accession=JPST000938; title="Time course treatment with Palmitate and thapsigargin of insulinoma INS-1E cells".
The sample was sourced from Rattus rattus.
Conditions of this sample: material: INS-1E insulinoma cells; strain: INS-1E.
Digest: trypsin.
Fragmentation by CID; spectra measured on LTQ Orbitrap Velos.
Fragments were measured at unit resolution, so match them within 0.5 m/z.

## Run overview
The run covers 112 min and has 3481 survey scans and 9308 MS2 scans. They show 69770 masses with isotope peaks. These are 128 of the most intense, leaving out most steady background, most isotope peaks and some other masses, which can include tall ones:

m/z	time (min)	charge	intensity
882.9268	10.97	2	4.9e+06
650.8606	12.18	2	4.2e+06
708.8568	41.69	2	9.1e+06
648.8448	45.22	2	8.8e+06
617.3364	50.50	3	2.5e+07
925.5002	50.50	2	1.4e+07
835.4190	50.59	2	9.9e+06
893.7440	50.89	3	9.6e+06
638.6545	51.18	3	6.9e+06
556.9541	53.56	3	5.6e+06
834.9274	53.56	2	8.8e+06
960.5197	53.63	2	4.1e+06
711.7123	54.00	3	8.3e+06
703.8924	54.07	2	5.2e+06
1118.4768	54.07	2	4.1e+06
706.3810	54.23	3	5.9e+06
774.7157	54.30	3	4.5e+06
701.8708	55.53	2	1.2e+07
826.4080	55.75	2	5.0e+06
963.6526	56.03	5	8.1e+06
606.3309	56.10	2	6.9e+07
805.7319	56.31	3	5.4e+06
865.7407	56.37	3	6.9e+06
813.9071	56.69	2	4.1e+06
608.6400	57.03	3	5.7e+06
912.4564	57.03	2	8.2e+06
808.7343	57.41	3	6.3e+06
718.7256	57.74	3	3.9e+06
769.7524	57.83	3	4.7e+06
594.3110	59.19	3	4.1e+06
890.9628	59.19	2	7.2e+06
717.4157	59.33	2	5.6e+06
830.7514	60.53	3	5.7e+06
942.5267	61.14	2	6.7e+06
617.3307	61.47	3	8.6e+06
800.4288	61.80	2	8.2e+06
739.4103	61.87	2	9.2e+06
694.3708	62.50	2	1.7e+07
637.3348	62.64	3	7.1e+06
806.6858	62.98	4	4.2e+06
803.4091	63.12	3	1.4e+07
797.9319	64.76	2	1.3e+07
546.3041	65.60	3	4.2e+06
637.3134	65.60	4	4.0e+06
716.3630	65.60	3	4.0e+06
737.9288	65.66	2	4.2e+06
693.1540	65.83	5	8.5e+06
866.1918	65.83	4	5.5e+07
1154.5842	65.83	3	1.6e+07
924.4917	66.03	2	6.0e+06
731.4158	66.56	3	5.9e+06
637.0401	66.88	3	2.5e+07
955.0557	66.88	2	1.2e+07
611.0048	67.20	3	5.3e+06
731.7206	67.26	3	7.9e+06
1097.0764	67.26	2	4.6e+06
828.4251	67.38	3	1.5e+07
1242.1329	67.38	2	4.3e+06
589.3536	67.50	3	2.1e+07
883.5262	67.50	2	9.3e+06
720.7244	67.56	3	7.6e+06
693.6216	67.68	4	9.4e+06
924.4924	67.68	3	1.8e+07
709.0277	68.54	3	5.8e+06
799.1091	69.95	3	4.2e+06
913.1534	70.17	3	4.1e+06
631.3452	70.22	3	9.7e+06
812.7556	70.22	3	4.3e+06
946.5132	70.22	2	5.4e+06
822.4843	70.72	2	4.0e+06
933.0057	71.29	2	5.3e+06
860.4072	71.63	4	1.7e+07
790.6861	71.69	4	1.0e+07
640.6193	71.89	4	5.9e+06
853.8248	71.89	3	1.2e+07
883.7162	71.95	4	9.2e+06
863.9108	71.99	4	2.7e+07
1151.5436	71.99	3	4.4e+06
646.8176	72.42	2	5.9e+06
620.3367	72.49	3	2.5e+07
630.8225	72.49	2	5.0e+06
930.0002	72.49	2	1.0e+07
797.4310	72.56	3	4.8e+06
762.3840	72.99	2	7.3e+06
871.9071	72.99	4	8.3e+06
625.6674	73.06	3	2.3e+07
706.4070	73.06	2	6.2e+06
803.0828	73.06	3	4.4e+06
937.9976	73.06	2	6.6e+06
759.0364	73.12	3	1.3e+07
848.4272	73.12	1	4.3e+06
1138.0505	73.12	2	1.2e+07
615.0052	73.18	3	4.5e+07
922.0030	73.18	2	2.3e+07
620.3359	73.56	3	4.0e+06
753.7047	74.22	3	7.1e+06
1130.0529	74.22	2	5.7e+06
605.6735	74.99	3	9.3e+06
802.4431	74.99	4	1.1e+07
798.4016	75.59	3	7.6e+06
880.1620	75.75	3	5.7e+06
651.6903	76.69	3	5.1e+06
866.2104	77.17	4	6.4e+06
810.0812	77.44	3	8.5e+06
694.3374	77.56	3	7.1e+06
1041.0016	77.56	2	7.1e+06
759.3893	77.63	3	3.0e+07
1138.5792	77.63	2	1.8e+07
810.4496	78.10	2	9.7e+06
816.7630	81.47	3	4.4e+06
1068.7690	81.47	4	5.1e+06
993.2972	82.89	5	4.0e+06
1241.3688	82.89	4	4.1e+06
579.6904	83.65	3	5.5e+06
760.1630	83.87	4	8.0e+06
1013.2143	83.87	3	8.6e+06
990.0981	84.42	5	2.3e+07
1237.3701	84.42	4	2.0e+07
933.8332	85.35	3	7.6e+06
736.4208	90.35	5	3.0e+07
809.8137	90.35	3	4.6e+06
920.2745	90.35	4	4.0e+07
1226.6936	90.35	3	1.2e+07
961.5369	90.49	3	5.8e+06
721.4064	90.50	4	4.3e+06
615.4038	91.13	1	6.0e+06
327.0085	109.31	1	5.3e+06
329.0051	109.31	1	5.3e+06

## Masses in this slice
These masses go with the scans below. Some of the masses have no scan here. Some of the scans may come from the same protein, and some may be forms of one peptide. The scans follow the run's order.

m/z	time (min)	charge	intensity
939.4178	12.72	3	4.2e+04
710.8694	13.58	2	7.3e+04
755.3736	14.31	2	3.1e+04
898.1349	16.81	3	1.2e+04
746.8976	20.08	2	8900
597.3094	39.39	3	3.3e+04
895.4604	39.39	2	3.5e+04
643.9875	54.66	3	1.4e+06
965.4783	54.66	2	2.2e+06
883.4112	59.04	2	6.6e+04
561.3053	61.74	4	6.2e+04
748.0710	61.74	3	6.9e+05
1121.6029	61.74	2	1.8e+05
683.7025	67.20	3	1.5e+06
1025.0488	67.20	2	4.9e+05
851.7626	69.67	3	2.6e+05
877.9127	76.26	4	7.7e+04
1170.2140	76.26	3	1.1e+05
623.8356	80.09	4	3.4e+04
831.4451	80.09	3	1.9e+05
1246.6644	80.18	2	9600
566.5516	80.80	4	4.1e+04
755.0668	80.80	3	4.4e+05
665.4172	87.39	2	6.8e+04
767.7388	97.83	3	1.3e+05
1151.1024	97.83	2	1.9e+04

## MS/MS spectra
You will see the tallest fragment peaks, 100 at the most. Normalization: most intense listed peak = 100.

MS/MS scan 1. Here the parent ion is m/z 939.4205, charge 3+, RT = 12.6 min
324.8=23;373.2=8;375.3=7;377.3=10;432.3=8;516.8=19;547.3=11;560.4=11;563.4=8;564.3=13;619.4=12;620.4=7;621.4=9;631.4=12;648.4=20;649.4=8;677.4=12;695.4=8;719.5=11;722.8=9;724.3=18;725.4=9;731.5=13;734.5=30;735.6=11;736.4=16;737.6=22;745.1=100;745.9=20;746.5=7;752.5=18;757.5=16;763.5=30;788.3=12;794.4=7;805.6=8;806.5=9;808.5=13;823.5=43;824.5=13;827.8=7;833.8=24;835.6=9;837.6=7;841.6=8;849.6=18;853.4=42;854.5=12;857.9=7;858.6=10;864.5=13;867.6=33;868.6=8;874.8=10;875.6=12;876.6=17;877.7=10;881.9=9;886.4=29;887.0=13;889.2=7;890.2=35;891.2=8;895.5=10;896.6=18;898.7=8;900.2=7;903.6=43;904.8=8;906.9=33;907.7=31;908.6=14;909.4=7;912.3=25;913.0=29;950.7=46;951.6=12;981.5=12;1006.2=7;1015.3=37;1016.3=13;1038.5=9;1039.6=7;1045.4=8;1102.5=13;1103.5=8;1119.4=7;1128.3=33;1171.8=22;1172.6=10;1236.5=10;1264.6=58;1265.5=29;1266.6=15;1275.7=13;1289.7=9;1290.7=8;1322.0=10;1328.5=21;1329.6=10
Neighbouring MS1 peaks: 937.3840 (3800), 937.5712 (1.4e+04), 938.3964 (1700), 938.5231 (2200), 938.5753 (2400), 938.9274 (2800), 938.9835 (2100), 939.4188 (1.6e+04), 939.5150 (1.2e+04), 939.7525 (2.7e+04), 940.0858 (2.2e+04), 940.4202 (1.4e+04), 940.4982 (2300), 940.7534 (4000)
Proposed sequence: (ac)-M(ox)ERSPEEGAGPEPSGQSPATDSTRER
Assignment confidence: 99%
Other candidates: none
Peak assignments:
mz,ion
631.4,y5-NH3 or a5
648.4,y5
649.4,y5 iso1
745.1,y14(2+)
763.5,y6
788.3,b6
857.9,y16(2+)
864.5,y7
886.4,y17(2+)
950.7,y19(2+)
1006.2,y20-H2O(2+)
1015.3,y20(2+)
1045.4,b9
1102.5,b10
1103.5,b10 iso1
1128.3,y22(2+)
1171.8,y23(2+)
1322.0,b25(2+)
1328.5,b12
1329.6,b12 iso1

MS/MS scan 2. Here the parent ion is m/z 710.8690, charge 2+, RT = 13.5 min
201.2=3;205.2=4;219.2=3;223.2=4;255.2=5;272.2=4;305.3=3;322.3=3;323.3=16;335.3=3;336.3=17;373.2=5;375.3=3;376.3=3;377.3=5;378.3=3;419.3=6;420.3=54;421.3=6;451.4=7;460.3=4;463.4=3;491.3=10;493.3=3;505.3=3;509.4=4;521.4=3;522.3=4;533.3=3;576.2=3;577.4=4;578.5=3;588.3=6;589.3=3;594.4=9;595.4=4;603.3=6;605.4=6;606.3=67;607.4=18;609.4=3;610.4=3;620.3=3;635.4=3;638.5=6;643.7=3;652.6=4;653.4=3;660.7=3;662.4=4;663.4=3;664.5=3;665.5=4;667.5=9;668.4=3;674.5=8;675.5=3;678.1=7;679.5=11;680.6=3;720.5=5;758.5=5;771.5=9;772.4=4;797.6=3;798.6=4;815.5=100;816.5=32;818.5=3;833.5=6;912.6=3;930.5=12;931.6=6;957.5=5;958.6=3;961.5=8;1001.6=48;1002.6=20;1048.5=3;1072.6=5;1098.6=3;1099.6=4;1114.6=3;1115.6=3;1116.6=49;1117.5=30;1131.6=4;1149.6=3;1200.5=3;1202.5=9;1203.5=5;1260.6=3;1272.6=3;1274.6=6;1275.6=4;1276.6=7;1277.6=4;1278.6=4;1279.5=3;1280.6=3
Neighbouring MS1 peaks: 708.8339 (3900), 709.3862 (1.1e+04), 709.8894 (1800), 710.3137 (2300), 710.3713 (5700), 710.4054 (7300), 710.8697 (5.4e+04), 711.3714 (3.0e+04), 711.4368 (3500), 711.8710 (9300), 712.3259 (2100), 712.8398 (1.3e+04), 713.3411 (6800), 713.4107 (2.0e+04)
Proposed sequence: (itraq8)-DADGGLQSTPR
Assignment confidence: 99%
Other candidates: none
Peak assignments:
mz,ion
255.2,y2-NH3
272.2,y2
373.2,y3
420.3,b1
421.3,b1 iso1
460.3,y4
463.4,a2
491.3,b2
606.3,b3
607.4,b3 iso1
635.4,a4
720.5,b5
758.5,y7
815.5,y8
816.5,y8 iso1
833.5,b6
912.6,y9-H2O
930.5,y9
931.6,y9 iso1
961.5,b7
1001.6,y10
1002.6,y10 iso1
1048.5,b8
1131.6,b9-H2O
1149.6,b9

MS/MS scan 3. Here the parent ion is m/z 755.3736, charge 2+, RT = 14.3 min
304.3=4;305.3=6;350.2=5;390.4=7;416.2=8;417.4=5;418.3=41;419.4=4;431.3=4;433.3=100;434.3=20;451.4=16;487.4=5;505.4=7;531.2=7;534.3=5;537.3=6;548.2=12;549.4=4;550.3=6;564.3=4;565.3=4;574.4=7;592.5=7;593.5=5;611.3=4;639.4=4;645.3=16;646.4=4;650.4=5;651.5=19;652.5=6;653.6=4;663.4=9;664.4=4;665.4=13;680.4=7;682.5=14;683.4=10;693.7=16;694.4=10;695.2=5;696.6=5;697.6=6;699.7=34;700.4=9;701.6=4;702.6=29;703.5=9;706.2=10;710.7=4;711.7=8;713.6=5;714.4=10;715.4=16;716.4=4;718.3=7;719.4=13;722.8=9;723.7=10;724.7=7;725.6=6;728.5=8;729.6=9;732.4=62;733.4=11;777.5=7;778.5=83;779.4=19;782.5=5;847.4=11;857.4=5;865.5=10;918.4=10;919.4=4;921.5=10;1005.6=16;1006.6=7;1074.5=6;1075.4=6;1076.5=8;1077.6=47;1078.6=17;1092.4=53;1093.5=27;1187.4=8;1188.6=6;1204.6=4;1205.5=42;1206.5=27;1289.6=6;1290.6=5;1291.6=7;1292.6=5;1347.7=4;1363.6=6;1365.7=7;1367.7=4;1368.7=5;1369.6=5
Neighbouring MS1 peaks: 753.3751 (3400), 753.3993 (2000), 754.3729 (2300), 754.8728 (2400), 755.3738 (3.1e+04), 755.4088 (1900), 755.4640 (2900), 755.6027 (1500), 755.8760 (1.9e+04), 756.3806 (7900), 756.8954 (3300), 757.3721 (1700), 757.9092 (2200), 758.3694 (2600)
Proposed sequence: (itraq8)-LSSADSPDSGNR
Assignment confidence: 99%
Other candidates: none
Peak assignments:
mz,ion
390.4,a1
416.2,y4-NH3
418.3,b1
419.4,b1 iso1
433.3,y4
434.3,y4 iso1
487.4,b2-H2O
505.4,b2
531.2,y5-NH3
548.2,y5
549.4,y5 iso1
564.3,a3
574.4,b3-H2O
592.5,b3
645.3,y6
646.4,y6 iso1
663.4,b4
664.4,b4 iso1
714.4,y7-H2O
715.4,y7-NH3
716.4,y7-NH3 iso1
732.4,y7
733.4,y7 iso1
778.5,b5
779.4,b5 iso1
847.4,y8
865.5,b6
918.4,y9
919.4,y9 iso1
1005.6,y10
1006.6,y10 iso1
1074.5,y11-H2O
1077.6,b8
1078.6,b8 iso1
1092.4,y11
1093.5,y11 iso1

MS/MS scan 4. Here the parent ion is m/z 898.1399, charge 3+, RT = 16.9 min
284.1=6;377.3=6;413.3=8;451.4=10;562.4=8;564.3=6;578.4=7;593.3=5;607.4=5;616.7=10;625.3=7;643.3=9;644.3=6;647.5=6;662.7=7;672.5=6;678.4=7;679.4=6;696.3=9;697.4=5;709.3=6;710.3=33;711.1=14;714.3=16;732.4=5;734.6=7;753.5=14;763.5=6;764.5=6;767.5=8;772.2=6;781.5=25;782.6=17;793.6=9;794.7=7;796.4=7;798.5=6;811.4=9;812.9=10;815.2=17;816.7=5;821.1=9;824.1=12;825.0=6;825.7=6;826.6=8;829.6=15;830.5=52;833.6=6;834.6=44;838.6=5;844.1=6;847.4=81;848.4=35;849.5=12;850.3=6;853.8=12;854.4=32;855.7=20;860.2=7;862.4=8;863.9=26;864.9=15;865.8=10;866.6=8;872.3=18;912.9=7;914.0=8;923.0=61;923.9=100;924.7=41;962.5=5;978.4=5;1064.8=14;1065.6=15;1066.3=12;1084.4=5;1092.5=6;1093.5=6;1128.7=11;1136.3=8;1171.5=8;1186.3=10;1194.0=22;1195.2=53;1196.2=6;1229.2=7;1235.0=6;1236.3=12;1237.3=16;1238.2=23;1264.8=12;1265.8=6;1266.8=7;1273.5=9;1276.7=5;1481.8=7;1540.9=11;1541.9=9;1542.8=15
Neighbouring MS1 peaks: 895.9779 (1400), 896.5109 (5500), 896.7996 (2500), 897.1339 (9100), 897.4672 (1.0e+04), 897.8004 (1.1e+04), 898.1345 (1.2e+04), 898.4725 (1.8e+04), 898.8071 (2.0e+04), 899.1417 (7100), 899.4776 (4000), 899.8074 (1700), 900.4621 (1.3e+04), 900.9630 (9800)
Proposed sequence: unassigned

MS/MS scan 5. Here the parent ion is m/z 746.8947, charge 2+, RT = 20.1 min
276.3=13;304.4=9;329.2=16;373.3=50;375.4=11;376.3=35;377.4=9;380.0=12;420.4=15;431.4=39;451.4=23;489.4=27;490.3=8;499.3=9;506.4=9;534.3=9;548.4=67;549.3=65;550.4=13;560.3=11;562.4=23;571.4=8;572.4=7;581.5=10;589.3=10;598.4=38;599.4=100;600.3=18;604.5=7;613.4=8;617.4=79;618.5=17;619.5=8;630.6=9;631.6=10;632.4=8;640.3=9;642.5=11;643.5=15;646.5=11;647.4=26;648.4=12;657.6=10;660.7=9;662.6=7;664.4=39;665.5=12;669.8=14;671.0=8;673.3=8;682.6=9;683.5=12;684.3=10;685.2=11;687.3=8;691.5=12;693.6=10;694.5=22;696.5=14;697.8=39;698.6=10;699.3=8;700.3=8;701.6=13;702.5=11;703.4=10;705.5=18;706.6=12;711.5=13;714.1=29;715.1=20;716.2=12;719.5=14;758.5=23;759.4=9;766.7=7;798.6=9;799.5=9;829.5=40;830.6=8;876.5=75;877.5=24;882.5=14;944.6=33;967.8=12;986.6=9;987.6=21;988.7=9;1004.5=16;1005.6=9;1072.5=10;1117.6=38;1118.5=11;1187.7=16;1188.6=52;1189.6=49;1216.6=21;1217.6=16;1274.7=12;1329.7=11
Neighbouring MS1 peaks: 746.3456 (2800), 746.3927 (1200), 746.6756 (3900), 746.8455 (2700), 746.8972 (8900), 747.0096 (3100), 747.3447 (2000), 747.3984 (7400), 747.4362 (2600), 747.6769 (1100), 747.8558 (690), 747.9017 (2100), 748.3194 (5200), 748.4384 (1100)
Proposed sequence: (itraq8)-ALQPDDSTVSR
Assignment confidence: 99%
Other candidates: none
Peak assignments:
mz,ion
376.3,b1
377.4,b1 iso1
489.4,b2
490.3,b2 iso1
589.3,a3
599.4,b3-H2O
617.4,b3
618.5,b3 iso1
664.4,y6
665.5,y6 iso1
696.5,b4-H2O
829.5,b5
830.6,b5 iso1
876.5,y8
877.5,y8 iso1
944.6,b6
1004.5,y9
1005.6,y9 iso1
1117.6,y10
1118.5,y10 iso1

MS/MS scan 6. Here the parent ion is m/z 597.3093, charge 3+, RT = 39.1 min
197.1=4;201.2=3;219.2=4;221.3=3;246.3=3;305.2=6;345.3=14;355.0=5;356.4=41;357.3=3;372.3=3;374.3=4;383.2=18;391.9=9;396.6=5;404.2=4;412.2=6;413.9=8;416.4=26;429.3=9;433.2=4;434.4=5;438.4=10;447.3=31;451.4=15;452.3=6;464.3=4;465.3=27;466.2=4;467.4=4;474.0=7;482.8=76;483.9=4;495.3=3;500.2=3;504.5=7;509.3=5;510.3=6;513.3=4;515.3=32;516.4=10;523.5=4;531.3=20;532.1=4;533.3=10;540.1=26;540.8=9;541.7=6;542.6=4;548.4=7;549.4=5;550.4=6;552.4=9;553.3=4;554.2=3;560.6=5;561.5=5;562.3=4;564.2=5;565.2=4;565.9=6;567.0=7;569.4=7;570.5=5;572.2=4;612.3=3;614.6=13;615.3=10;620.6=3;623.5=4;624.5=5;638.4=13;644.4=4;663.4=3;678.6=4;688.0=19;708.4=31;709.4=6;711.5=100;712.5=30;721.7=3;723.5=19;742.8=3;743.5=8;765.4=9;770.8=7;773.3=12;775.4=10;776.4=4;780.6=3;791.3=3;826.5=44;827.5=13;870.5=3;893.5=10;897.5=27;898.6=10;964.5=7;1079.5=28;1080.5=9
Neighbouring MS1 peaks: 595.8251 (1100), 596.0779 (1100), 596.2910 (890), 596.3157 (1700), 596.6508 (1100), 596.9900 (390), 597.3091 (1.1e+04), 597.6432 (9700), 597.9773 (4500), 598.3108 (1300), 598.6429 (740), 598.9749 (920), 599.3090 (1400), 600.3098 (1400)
Proposed sequence: (itraq8)-C(cam)DQGQADPVVAVAR
Assignment confidence: 99%
Other candidates: none
Peak assignments:
mz,ion
246.3,y2
345.3,y3
356.4,y7(2+)
383.2,b4(2+)
413.9,y8(2+)
416.4,y4
447.3,b5(2+)
465.3,b1
466.2,b1 iso1
482.8,b6(2+)
513.3,y10(2+)
515.3,y5
516.4,y5 iso1
531.3,b7-H2O(2+)
540.1,b7(2+)
562.3,b2-H2O
614.6,y6
638.4,b9(2+)
663.4,y13(2+)
688.0,b10(2+)
708.4,b3
709.4,b3 iso1
711.5,y7
712.5,y7 iso1
723.5,b11(2+)
765.4,b4
773.3,b12(2+)
826.5,y8
827.5,y8 iso1
893.5,b5
897.5,y9
898.6,y9 iso1
964.5,b6
1079.5,b7
1080.5,b7 iso1

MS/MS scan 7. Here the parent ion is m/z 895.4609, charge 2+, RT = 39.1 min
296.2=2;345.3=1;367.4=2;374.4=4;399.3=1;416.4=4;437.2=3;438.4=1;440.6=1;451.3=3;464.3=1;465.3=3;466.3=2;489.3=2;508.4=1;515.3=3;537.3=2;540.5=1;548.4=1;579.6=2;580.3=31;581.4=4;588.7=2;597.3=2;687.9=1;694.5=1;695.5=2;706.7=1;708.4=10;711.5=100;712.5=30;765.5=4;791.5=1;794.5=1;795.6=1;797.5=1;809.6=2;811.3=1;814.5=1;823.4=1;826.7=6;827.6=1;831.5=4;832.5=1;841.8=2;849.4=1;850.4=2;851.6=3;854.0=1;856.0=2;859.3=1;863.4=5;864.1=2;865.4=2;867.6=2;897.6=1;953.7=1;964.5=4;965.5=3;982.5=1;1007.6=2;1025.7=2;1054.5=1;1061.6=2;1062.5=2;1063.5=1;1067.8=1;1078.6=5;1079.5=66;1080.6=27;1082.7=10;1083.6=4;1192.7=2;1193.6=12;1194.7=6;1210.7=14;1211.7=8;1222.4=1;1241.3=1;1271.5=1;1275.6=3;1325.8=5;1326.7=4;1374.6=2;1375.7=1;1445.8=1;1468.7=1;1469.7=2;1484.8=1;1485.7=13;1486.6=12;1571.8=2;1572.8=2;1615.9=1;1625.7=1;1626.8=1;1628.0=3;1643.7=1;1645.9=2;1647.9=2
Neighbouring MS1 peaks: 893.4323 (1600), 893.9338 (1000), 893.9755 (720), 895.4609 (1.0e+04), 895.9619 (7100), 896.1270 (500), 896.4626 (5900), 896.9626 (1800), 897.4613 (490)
Same neutral mass as scan 6, at another charge and at about the same time. The peaks in common include that scan's b3, b4, b6, b7, y4, y5, y7 and y8.
Proposed sequence: (itraq8)-C(cam)DQGQADPVVAVAR
Assignment confidence: 99%
Other candidates: none
Peak assignments:
mz,ion
416.4,y4
437.2,a1
465.3,b1
515.3,y5
580.3,b2
581.4,b2 iso1
708.4,b3
711.5,y7
712.5,y7 iso1
765.5,b4
826.7,y8
827.6,y8 iso1
964.5,b6
965.5,b6 iso1
1061.6,b7-H2O
1079.5,b7
1080.6,b7 iso1
1082.7,y11
1083.6,y11 iso1
1192.7,y12-H2O
1193.6,y12-NH3
1194.7,y12-NH3 iso1
1210.7,y12
1211.7,y12 iso1
1275.6,b9
1325.8,y13
1326.7,y13 iso1
1374.6,b10
1375.7,b10 iso1

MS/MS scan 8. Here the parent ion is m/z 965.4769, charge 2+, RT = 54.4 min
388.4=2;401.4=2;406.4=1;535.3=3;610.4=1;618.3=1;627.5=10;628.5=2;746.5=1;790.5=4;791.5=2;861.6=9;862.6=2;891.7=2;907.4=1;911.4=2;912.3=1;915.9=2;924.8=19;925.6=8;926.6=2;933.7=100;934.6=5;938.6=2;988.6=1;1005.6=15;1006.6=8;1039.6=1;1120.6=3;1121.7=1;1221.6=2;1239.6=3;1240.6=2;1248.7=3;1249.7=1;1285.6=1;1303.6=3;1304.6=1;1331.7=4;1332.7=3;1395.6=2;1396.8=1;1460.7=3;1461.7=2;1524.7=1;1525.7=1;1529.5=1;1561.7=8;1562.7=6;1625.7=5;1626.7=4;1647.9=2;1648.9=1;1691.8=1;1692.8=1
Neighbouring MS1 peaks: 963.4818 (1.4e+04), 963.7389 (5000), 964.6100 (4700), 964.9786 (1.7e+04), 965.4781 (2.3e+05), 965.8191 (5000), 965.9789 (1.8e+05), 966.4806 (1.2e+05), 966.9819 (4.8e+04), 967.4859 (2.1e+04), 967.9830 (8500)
Proposed sequence: (itraq8)-TEM(ox)QDNTYPEILR
Assignment confidence: 99%
Other candidates: none
Peak assignments:
mz,ion
401.4,y3
535.3,b2
627.5,y5
628.5,y5 iso1
790.5,y6
791.5,y6 iso1
1005.6,y8
1006.6,y8 iso1
1120.6,y9
1121.7,y9 iso1
1248.7,y10
1249.7,y10 iso1
1303.6,b8
1304.6,b8 iso1
1625.7,b11-NH3
1626.7,b11-NH3 iso1

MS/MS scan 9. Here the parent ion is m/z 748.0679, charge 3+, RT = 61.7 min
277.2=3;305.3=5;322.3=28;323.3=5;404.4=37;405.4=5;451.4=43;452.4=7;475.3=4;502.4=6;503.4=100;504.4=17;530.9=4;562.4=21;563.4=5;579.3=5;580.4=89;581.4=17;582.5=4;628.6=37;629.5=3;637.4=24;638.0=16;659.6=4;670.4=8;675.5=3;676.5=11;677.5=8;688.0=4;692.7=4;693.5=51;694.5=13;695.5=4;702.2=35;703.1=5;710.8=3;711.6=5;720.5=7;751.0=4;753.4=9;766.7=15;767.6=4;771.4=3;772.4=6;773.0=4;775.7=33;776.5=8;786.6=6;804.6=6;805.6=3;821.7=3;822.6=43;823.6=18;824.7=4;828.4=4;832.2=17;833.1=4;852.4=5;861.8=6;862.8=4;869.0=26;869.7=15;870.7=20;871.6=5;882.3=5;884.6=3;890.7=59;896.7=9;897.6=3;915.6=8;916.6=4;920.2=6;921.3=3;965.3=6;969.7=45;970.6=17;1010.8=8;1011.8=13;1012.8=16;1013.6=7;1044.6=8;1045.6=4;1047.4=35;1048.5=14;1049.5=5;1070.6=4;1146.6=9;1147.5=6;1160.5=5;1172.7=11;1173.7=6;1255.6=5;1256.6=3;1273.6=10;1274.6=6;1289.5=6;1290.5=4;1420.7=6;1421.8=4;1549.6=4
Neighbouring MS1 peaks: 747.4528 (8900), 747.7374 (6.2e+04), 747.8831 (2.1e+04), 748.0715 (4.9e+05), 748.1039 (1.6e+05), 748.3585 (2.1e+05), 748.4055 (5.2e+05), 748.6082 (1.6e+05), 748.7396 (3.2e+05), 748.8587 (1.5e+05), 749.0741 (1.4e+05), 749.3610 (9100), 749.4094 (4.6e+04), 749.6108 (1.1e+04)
Proposed sequence: (itraq8)-VVPGEEEQTFEIEK(itraq8)
Assignment confidence: 90%
Other candidates: none
Peak assignments:
mz,ion
404.4,b1
405.4,b1 iso1
451.4,y1
452.4,y1 iso1
503.4,b2
504.4,b2 iso1
562.4,y2-H2O
580.4,y2
581.4,y2 iso1
628.6,b9-H2O(2+)
637.4,b9(2+)
675.5,y3-H2O
676.5,y3-NH3
693.5,y3
694.5,y3 iso1
702.2,b10-H2O(2+)
766.7,b11-H2O(2+)
775.7,b11(2+)
786.6,b5
804.6,y4-H2O
822.6,y4
823.6,y4 iso1
832.2,b12(2+)
870.7,y12(2+)
896.7,b13(2+)
915.6,b6
916.6,b6 iso1
920.2,y13(2+)
969.7,y5
970.6,y5 iso1
1044.6,b7
1045.6,b7 iso1
1070.6,y6
1172.7,b8
1173.7,b8 iso1
1273.6,b9
1274.6,b9 iso1
1420.7,b10
1421.8,b10 iso1

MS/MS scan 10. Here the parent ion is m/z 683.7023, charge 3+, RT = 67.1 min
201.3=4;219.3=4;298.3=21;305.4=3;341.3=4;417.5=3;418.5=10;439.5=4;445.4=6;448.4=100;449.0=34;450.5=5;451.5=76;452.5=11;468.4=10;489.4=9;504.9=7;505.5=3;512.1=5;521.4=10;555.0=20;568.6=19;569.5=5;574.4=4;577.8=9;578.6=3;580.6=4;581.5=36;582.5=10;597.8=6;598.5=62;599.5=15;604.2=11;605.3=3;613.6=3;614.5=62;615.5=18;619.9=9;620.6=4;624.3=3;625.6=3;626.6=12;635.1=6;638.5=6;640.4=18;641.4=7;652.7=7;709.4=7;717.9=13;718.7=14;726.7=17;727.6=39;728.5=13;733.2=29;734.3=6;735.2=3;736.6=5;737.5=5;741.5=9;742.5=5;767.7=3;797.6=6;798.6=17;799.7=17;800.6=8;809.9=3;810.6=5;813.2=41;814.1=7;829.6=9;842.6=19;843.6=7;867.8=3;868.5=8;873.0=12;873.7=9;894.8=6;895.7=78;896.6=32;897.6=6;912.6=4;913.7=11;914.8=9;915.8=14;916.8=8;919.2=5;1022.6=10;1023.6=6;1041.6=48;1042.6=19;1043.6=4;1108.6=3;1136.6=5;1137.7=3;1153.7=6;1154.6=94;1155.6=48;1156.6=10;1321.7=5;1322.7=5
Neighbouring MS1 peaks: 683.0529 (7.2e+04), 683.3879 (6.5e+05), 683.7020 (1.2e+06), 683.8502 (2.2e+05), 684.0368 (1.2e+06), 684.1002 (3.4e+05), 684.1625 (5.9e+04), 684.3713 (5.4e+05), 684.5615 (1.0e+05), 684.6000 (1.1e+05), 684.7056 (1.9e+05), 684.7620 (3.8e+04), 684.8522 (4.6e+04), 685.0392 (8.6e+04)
Proposed sequence: (itraq8)-LYSEDELPAEFK(itraq8)
Assignment confidence: 99%
Other candidates: none
Peak assignments:
mz,ion
418.5,b1
448.4,y5(2+)
451.5,y1
452.5,y1 iso1
504.9,y6(2+)
521.4,b6(2+)
577.8,b7(2+)
581.5,b2
582.5,b2 iso1
598.5,y2
599.5,y2 iso1
626.6,b8(2+)
640.4,a3
726.7,b10(2+)
727.6,y3
728.5,y3 iso1
797.6,b4
798.6,y4
895.7,y5
896.6,y5 iso1
912.6,b5
1041.6,b6
1042.6,b6 iso1
1154.6,b7
1155.6,b7 iso1

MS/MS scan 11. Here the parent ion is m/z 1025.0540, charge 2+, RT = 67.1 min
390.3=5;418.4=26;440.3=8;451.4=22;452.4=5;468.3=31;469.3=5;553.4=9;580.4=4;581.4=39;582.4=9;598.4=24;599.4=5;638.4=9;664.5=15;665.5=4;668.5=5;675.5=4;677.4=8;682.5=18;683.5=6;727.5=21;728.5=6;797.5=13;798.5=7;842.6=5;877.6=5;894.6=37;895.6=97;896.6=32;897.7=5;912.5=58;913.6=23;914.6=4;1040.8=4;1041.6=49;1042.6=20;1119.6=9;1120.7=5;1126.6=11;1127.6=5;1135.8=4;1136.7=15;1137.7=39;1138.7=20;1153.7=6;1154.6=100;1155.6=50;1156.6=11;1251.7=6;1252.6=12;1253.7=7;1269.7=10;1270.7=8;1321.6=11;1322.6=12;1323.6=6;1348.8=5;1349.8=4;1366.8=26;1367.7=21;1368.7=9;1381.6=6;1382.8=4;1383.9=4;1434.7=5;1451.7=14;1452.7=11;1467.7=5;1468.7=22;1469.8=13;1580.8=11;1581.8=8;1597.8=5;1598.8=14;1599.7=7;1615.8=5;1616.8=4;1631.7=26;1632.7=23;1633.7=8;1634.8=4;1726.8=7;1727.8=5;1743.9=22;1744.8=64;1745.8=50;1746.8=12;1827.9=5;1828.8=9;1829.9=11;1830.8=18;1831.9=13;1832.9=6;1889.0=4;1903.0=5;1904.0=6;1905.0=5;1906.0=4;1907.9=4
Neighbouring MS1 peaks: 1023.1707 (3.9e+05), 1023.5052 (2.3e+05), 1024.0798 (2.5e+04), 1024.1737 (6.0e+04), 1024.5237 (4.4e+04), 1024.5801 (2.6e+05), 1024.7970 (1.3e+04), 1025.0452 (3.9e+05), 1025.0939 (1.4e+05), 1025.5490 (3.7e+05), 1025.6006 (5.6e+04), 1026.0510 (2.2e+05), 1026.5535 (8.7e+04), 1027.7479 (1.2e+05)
Same neutral mass as scan 10, in a different charge state and at about the same time. The peaks in common include scan 10's b5, b6, b7, y1, y2, y3, y4 and y5.
Proposed sequence: (itraq8)-LYSEDELPAEFK(itraq8)
Assignment confidence: 99%
Other candidates: none
Peak assignments:
mz,ion
390.3,a1
418.4,b1
451.4,y1
452.4,y1 iso1
553.4,a2
580.4,y2-H2O
581.4,b2
582.4,b2 iso1
598.4,y2
599.4,y2 iso1
668.5,b3
682.5,y9-H2O(2+)
727.5,y3
728.5,y3 iso1
797.5,b4
798.5,y4
877.6,y5-H2O
894.6,b5-H2O
895.6,y5
896.6,y5 iso1
912.5,b5
913.6,b5 iso1
1041.6,b6
1042.6,b6 iso1
1119.6,y7-H2O
1126.6,a7
1136.7,b7-H2O
1137.7,y7
1138.7,y7 iso1
1154.6,b7
1155.6,b7 iso1
1251.7,b8
1252.6,y8
1253.7,y8 iso1
1322.6,b9
1323.6,b9 iso1
1381.6,y9
1382.8,y9 iso1
1451.7,b10
1452.7,b10 iso1
1468.7,y10
1469.8,y10 iso1
1580.8,b11-H2O
1581.8,b11-H2O iso1
1598.8,b11
1599.7,b11 iso1
1631.7,y11
1632.7,y11 iso1

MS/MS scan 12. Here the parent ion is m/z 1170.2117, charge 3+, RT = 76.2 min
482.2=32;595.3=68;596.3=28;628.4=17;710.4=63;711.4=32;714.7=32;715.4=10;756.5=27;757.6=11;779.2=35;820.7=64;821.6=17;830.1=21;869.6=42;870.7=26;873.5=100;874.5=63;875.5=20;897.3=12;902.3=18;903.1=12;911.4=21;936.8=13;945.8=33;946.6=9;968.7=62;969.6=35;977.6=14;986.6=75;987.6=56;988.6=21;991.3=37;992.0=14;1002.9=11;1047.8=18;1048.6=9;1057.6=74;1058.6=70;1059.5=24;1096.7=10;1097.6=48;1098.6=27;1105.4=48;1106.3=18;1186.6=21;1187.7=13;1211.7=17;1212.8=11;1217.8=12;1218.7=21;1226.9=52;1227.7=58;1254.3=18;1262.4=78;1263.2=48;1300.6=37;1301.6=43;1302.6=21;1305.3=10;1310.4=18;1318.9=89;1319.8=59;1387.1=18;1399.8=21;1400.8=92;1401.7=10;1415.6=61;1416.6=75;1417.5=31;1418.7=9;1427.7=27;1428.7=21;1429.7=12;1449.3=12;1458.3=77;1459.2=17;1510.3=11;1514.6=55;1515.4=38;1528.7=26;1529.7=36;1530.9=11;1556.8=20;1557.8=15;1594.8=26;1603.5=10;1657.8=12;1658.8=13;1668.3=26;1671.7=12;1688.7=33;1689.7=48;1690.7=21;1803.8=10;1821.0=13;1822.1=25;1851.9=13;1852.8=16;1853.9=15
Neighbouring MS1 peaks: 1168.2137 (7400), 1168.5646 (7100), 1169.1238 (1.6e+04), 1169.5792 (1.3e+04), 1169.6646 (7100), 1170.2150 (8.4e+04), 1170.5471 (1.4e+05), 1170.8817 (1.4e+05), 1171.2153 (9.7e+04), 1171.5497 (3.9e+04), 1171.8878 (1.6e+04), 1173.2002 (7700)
Proposed sequence: (itraq8)-SVHQLVENTDETYC(cam)IDNEALYDIC(cam)FR
Assignment confidence: 99%
Other candidates: none
Peak assignments:
mz,ion
482.2,y3
595.3,y4
596.3,y4 iso1
628.4,b3
710.4,y5
711.4,y5 iso1
714.7,b10(2+)
756.5,b4
757.6,b4 iso1
779.2,b11(2+)
869.6,b5
870.7,b5 iso1
873.5,y6
874.5,y6 iso1
968.7,b6
969.6,b6 iso1
986.6,y7
987.6,y7 iso1
991.3,b14(2+)
1047.8,b15(2+)
1057.6,y8
1097.6,b7
1098.6,b7 iso1
1105.4,b16(2+)
1186.6,y9
1187.7,y9 iso1
1211.7,b8
1212.8,b8 iso1
1217.8,b18-H2O(2+)
1226.9,b18(2+)
1262.4,b19(2+)
1300.6,y10
1318.9,b20(2+)
1399.8,a10
1415.6,y11
1427.7,b10
1428.7,b10 iso1
1514.6,b23(2+)
1528.7,y12
1556.8,b11
1557.8,b11 iso1
1657.8,b12
1658.8,b12 iso1
1688.7,y13
1821.0,b13
1851.9,y14
1852.8,y14 iso1

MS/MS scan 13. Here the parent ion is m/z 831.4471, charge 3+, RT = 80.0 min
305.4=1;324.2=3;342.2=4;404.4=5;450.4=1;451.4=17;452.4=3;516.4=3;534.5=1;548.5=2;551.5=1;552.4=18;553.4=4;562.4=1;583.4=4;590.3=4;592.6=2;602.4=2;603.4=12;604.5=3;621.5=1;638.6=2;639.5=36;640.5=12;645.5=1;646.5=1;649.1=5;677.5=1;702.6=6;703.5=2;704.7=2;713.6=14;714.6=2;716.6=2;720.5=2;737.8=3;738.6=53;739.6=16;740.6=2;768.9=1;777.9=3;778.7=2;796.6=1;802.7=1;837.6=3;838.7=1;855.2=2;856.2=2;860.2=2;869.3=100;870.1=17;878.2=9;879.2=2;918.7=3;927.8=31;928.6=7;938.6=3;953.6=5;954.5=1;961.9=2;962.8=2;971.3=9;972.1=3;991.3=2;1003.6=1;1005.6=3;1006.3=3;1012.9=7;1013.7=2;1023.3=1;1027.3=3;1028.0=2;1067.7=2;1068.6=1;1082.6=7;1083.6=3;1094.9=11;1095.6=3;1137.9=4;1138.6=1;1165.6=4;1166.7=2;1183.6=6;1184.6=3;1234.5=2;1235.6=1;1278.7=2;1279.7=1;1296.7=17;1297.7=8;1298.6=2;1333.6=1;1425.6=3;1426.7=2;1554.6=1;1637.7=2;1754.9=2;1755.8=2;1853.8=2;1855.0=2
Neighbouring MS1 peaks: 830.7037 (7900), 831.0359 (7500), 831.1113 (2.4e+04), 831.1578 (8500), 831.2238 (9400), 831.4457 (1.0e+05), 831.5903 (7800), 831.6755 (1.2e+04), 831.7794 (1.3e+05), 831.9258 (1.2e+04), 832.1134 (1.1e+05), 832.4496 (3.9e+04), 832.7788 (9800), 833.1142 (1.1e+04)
Proposed sequence: (itraq8)-VGESFEETLEETVVSTK(itraq8)
Assignment confidence: 99%
Other candidates: none
Peak assignments:
mz,ion
404.4,b1
451.4,y1
452.4,y1 iso1
552.4,y2
553.4,y2 iso1
583.4,b8-H2O(2+)
592.6,b8(2+)
639.5,y3
640.5,y3 iso1
649.1,b9(2+)
713.6,b10(2+)
720.5,y4-H2O
738.6,y4
739.6,y4 iso1
777.9,b11(2+)
837.6,y5
838.7,y5 iso1
869.3,b13-H2O(2+)
878.2,b13(2+)
927.8,b14(2+)
938.6,y6
953.6,b6
954.5,b6 iso1
971.3,b15(2+)
1067.7,y7
1068.6,y7 iso1
1082.6,b7
1083.6,b7 iso1
1165.6,b8-H2O
1166.7,b8-H2O iso1
1183.6,b8
1184.6,b8 iso1
1278.7,b9-H2O
1279.7,b9-H2O iso1
1296.7,b9
1297.7,b9 iso1
1425.6,b10
1426.7,b10 iso1
1754.9,b13
1755.8,b13 iso1

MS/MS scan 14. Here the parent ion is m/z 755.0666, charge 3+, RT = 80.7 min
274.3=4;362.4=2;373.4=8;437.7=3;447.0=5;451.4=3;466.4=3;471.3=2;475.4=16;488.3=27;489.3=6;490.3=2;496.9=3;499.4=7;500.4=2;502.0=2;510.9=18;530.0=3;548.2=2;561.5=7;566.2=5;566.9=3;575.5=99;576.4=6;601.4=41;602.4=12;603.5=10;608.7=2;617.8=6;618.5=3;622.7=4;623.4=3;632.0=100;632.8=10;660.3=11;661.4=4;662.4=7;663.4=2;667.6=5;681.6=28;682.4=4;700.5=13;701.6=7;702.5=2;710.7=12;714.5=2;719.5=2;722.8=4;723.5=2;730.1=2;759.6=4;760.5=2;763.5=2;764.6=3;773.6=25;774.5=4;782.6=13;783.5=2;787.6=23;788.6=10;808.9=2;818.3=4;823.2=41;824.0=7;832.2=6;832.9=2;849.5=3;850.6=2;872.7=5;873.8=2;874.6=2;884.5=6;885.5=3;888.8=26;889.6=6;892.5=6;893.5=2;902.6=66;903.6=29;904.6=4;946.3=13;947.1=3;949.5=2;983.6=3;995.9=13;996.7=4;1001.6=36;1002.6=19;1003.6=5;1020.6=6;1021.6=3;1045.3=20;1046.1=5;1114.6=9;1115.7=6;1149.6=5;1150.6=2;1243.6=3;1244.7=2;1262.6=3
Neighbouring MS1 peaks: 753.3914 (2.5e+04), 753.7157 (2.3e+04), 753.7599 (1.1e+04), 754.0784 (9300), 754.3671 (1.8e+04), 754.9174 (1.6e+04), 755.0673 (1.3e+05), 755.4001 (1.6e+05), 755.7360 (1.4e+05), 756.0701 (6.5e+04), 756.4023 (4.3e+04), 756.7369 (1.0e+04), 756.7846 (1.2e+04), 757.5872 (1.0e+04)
Proposed sequence: (itraq8)-GHYTEGAELVDSVLDVVR
Assignment confidence: 99%
Other candidates: none
Peak assignments:
mz,ion
274.3,y2
362.4,b1
373.4,y3
475.4,b6(2+)
488.3,y4
489.3,y4 iso1
499.4,b2
500.4,b2 iso1
510.9,b7(2+)
575.5,b8(2+)
601.4,y5
602.4,y5 iso1
632.0,b9(2+)
662.4,b3
663.4,b3 iso1
681.6,b10(2+)
700.5,y6
701.6,y6 iso1
763.5,b4
773.6,b12-H2O(2+)
782.6,b12(2+)
787.6,y7
788.6,y7 iso1
823.2,b13-H2O(2+)
884.5,y8-H2O
888.8,b14(2+)
892.5,b5
893.5,b5 iso1
902.6,y8
903.6,y8 iso1
946.3,b15(2+)
949.5,b6
995.9,b16(2+)
1001.6,y9
1002.6,y9 iso1
1020.6,b7
1021.6,b7 iso1
1045.3,b17(2+)
1114.6,y10
1115.7,y10 iso1
1149.6,b8
1150.6,b8 iso1
1262.6,b9

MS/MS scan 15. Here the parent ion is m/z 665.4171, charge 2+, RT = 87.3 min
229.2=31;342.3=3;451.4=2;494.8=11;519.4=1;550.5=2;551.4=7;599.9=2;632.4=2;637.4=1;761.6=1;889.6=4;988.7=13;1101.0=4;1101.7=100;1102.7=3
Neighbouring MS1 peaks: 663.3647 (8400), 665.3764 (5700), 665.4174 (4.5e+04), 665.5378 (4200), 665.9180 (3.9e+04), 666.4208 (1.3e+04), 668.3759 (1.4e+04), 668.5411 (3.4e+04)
Proposed sequence: (itraq8)-TILEQVLPI
Assignment confidence: 99%
Other candidates: none
Peak assignments:
mz,ion
229.2,y2
342.3,y3
494.8,b6(2+)
519.4,b2
551.4,y5-H2O
632.4,b3
761.6,b4
889.6,b5
988.7,b6
1101.7,b7
1102.7,b7 iso1

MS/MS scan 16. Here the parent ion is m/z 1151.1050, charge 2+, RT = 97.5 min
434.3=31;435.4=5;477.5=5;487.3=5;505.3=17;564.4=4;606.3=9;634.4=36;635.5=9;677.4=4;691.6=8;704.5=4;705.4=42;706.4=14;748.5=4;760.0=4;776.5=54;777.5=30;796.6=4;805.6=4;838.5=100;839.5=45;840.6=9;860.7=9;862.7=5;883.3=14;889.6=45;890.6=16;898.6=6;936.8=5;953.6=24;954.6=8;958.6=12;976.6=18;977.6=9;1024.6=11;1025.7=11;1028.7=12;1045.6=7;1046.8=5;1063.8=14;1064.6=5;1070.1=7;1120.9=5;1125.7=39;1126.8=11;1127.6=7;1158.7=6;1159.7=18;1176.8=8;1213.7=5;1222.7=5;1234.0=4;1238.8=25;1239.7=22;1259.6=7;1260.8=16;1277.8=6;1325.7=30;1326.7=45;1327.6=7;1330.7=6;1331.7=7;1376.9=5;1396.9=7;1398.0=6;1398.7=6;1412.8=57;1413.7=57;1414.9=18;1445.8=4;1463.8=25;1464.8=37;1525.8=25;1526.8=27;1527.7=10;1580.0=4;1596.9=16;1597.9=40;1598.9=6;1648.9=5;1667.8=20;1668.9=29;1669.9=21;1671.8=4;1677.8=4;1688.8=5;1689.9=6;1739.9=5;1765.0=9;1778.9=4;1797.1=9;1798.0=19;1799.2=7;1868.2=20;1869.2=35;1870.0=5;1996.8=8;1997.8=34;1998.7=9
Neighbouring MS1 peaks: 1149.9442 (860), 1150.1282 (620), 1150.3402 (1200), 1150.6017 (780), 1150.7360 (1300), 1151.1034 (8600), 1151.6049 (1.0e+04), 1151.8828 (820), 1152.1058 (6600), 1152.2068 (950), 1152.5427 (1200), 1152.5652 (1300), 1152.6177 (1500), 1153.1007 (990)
Proposed sequence: (itraq8)-EAEAALSSLTADFQQFLR
Assignment confidence: 99%
Other candidates: none
Peak assignments:
mz,ion
434.3,b1
435.4,y3
477.5,a2
487.3,b2-H2O
505.3,b2
606.3,a3
634.4,b3
635.5,b3 iso1
677.4,a4
705.4,b4
706.4,b4 iso1
748.5,a5
776.5,b5
777.5,b5 iso1
838.5,y6
839.5,y6 iso1
889.6,b6
890.6,b6 iso1
953.6,y7
954.6,y7 iso1
958.6,b7-H2O
976.6,b7
977.6,b7 iso1
1024.6,y8
1045.6,b8-H2O
1063.8,b8
1064.6,b8 iso1
1125.7,y9
1126.8,y9 iso1
1158.7,b9-H2O
1176.8,b9
1238.8,y10
1239.7,y10 iso1
1259.6,b10-H2O
1277.8,b10
1325.7,y11
1330.7,b11-H2O
1331.7,b11-NH3
1412.8,y12
1413.7,y12 iso1
1445.8,b12-H2O
1463.8,b12
1525.8,y13
1526.8,y13 iso1
1596.9,y14
1667.8,y15
1778.9,y16-H2O
1797.1,y16
1868.2,y17

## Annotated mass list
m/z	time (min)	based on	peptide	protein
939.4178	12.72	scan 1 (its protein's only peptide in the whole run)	(ac)-M(ox)ERSPEEGAGPEPSGQSPATDSTRER	Esyt1 (rests on one peptide)
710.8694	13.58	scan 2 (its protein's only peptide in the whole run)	(itraq8)-DADGGLQSTPR	Kcnh6 (rests on one peptide)
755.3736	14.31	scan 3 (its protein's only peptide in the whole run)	(itraq8)-LSSADSPDSGNR	Etl4 (rests on one peptide)
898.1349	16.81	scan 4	unlabelled	-
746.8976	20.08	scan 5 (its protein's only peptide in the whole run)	(itraq8)-ALQPDDSTVSR	Heatr6 (rests on one peptide)
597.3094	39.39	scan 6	(itraq8)-C(cam)DQGQADPVVAVAR	Htt
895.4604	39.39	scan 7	(itraq8)-C(cam)DQGQADPVVAVAR	Htt
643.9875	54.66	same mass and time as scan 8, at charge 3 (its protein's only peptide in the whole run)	(itraq8)-TEM(ox)QDNTYPEILR	Dhx15 (rests on one peptide)
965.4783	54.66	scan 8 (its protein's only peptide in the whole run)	(itraq8)-TEM(ox)QDNTYPEILR	Dhx15 (rests on one peptide)
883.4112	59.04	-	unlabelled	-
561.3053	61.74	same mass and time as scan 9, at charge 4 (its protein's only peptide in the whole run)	(itraq8)-VVPGEEEQTFEIEK(itraq8)	Plat (rests on one peptide)
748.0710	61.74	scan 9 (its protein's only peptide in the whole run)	(itraq8)-VVPGEEEQTFEIEK(itraq8)	Plat (rests on one peptide)
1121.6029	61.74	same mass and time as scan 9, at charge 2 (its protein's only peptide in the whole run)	(itraq8)-VVPGEEEQTFEIEK(itraq8)	Plat (rests on one peptide)
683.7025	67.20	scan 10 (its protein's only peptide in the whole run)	(itraq8)-LYSEDELPAEFK(itraq8)	RCG39041, isoform CRA_b (A6JY07) (rests on one peptide)
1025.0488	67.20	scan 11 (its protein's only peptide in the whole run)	(itraq8)-LYSEDELPAEFK(itraq8)	RCG39041, isoform CRA_b (A6JY07) (rests on one peptide)
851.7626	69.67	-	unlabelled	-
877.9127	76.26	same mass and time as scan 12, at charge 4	(itraq8)-SVHQLVENTDETYC(cam)IDNEALYDIC(cam)FR	Tubb5 (or a close relative)
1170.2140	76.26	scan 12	(itraq8)-SVHQLVENTDETYC(cam)IDNEALYDIC(cam)FR	Tubb5 (or a close relative)
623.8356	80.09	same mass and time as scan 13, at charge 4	(itraq8)-VGESFEETLEETVVSTK(itraq8)	Ina
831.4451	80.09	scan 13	(itraq8)-VGESFEETLEETVVSTK(itraq8)	Ina
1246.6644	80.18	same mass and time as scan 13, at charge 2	(itraq8)-VGESFEETLEETVVSTK(itraq8)	Ina
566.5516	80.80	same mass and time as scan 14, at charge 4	(itraq8)-GHYTEGAELVDSVLDVVR	Tubb5 (or a close relative)
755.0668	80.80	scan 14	(itraq8)-GHYTEGAELVDSVLDVVR	Tubb5 (or a close relative)
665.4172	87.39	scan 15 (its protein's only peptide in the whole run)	(itraq8)-TILEQVLPI	Dnajb1 (rests on one peptide)
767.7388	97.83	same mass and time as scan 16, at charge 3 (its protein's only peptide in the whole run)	(itraq8)-EAEAALSSLTADFQQFLR	Pigo (rests on one peptide)
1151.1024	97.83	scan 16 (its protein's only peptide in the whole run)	(itraq8)-EAEAALSSLTADFQQFLR	Pigo (rests on one peptide)

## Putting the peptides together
- Scans 12 and 14: 2 peptides of Tubulin beta-5 chain (Tubb5, P69897, Rattus norvegicus). These scans cover residues 104-121 and 188-213 of its 444 residues. Each could also come from a close relative.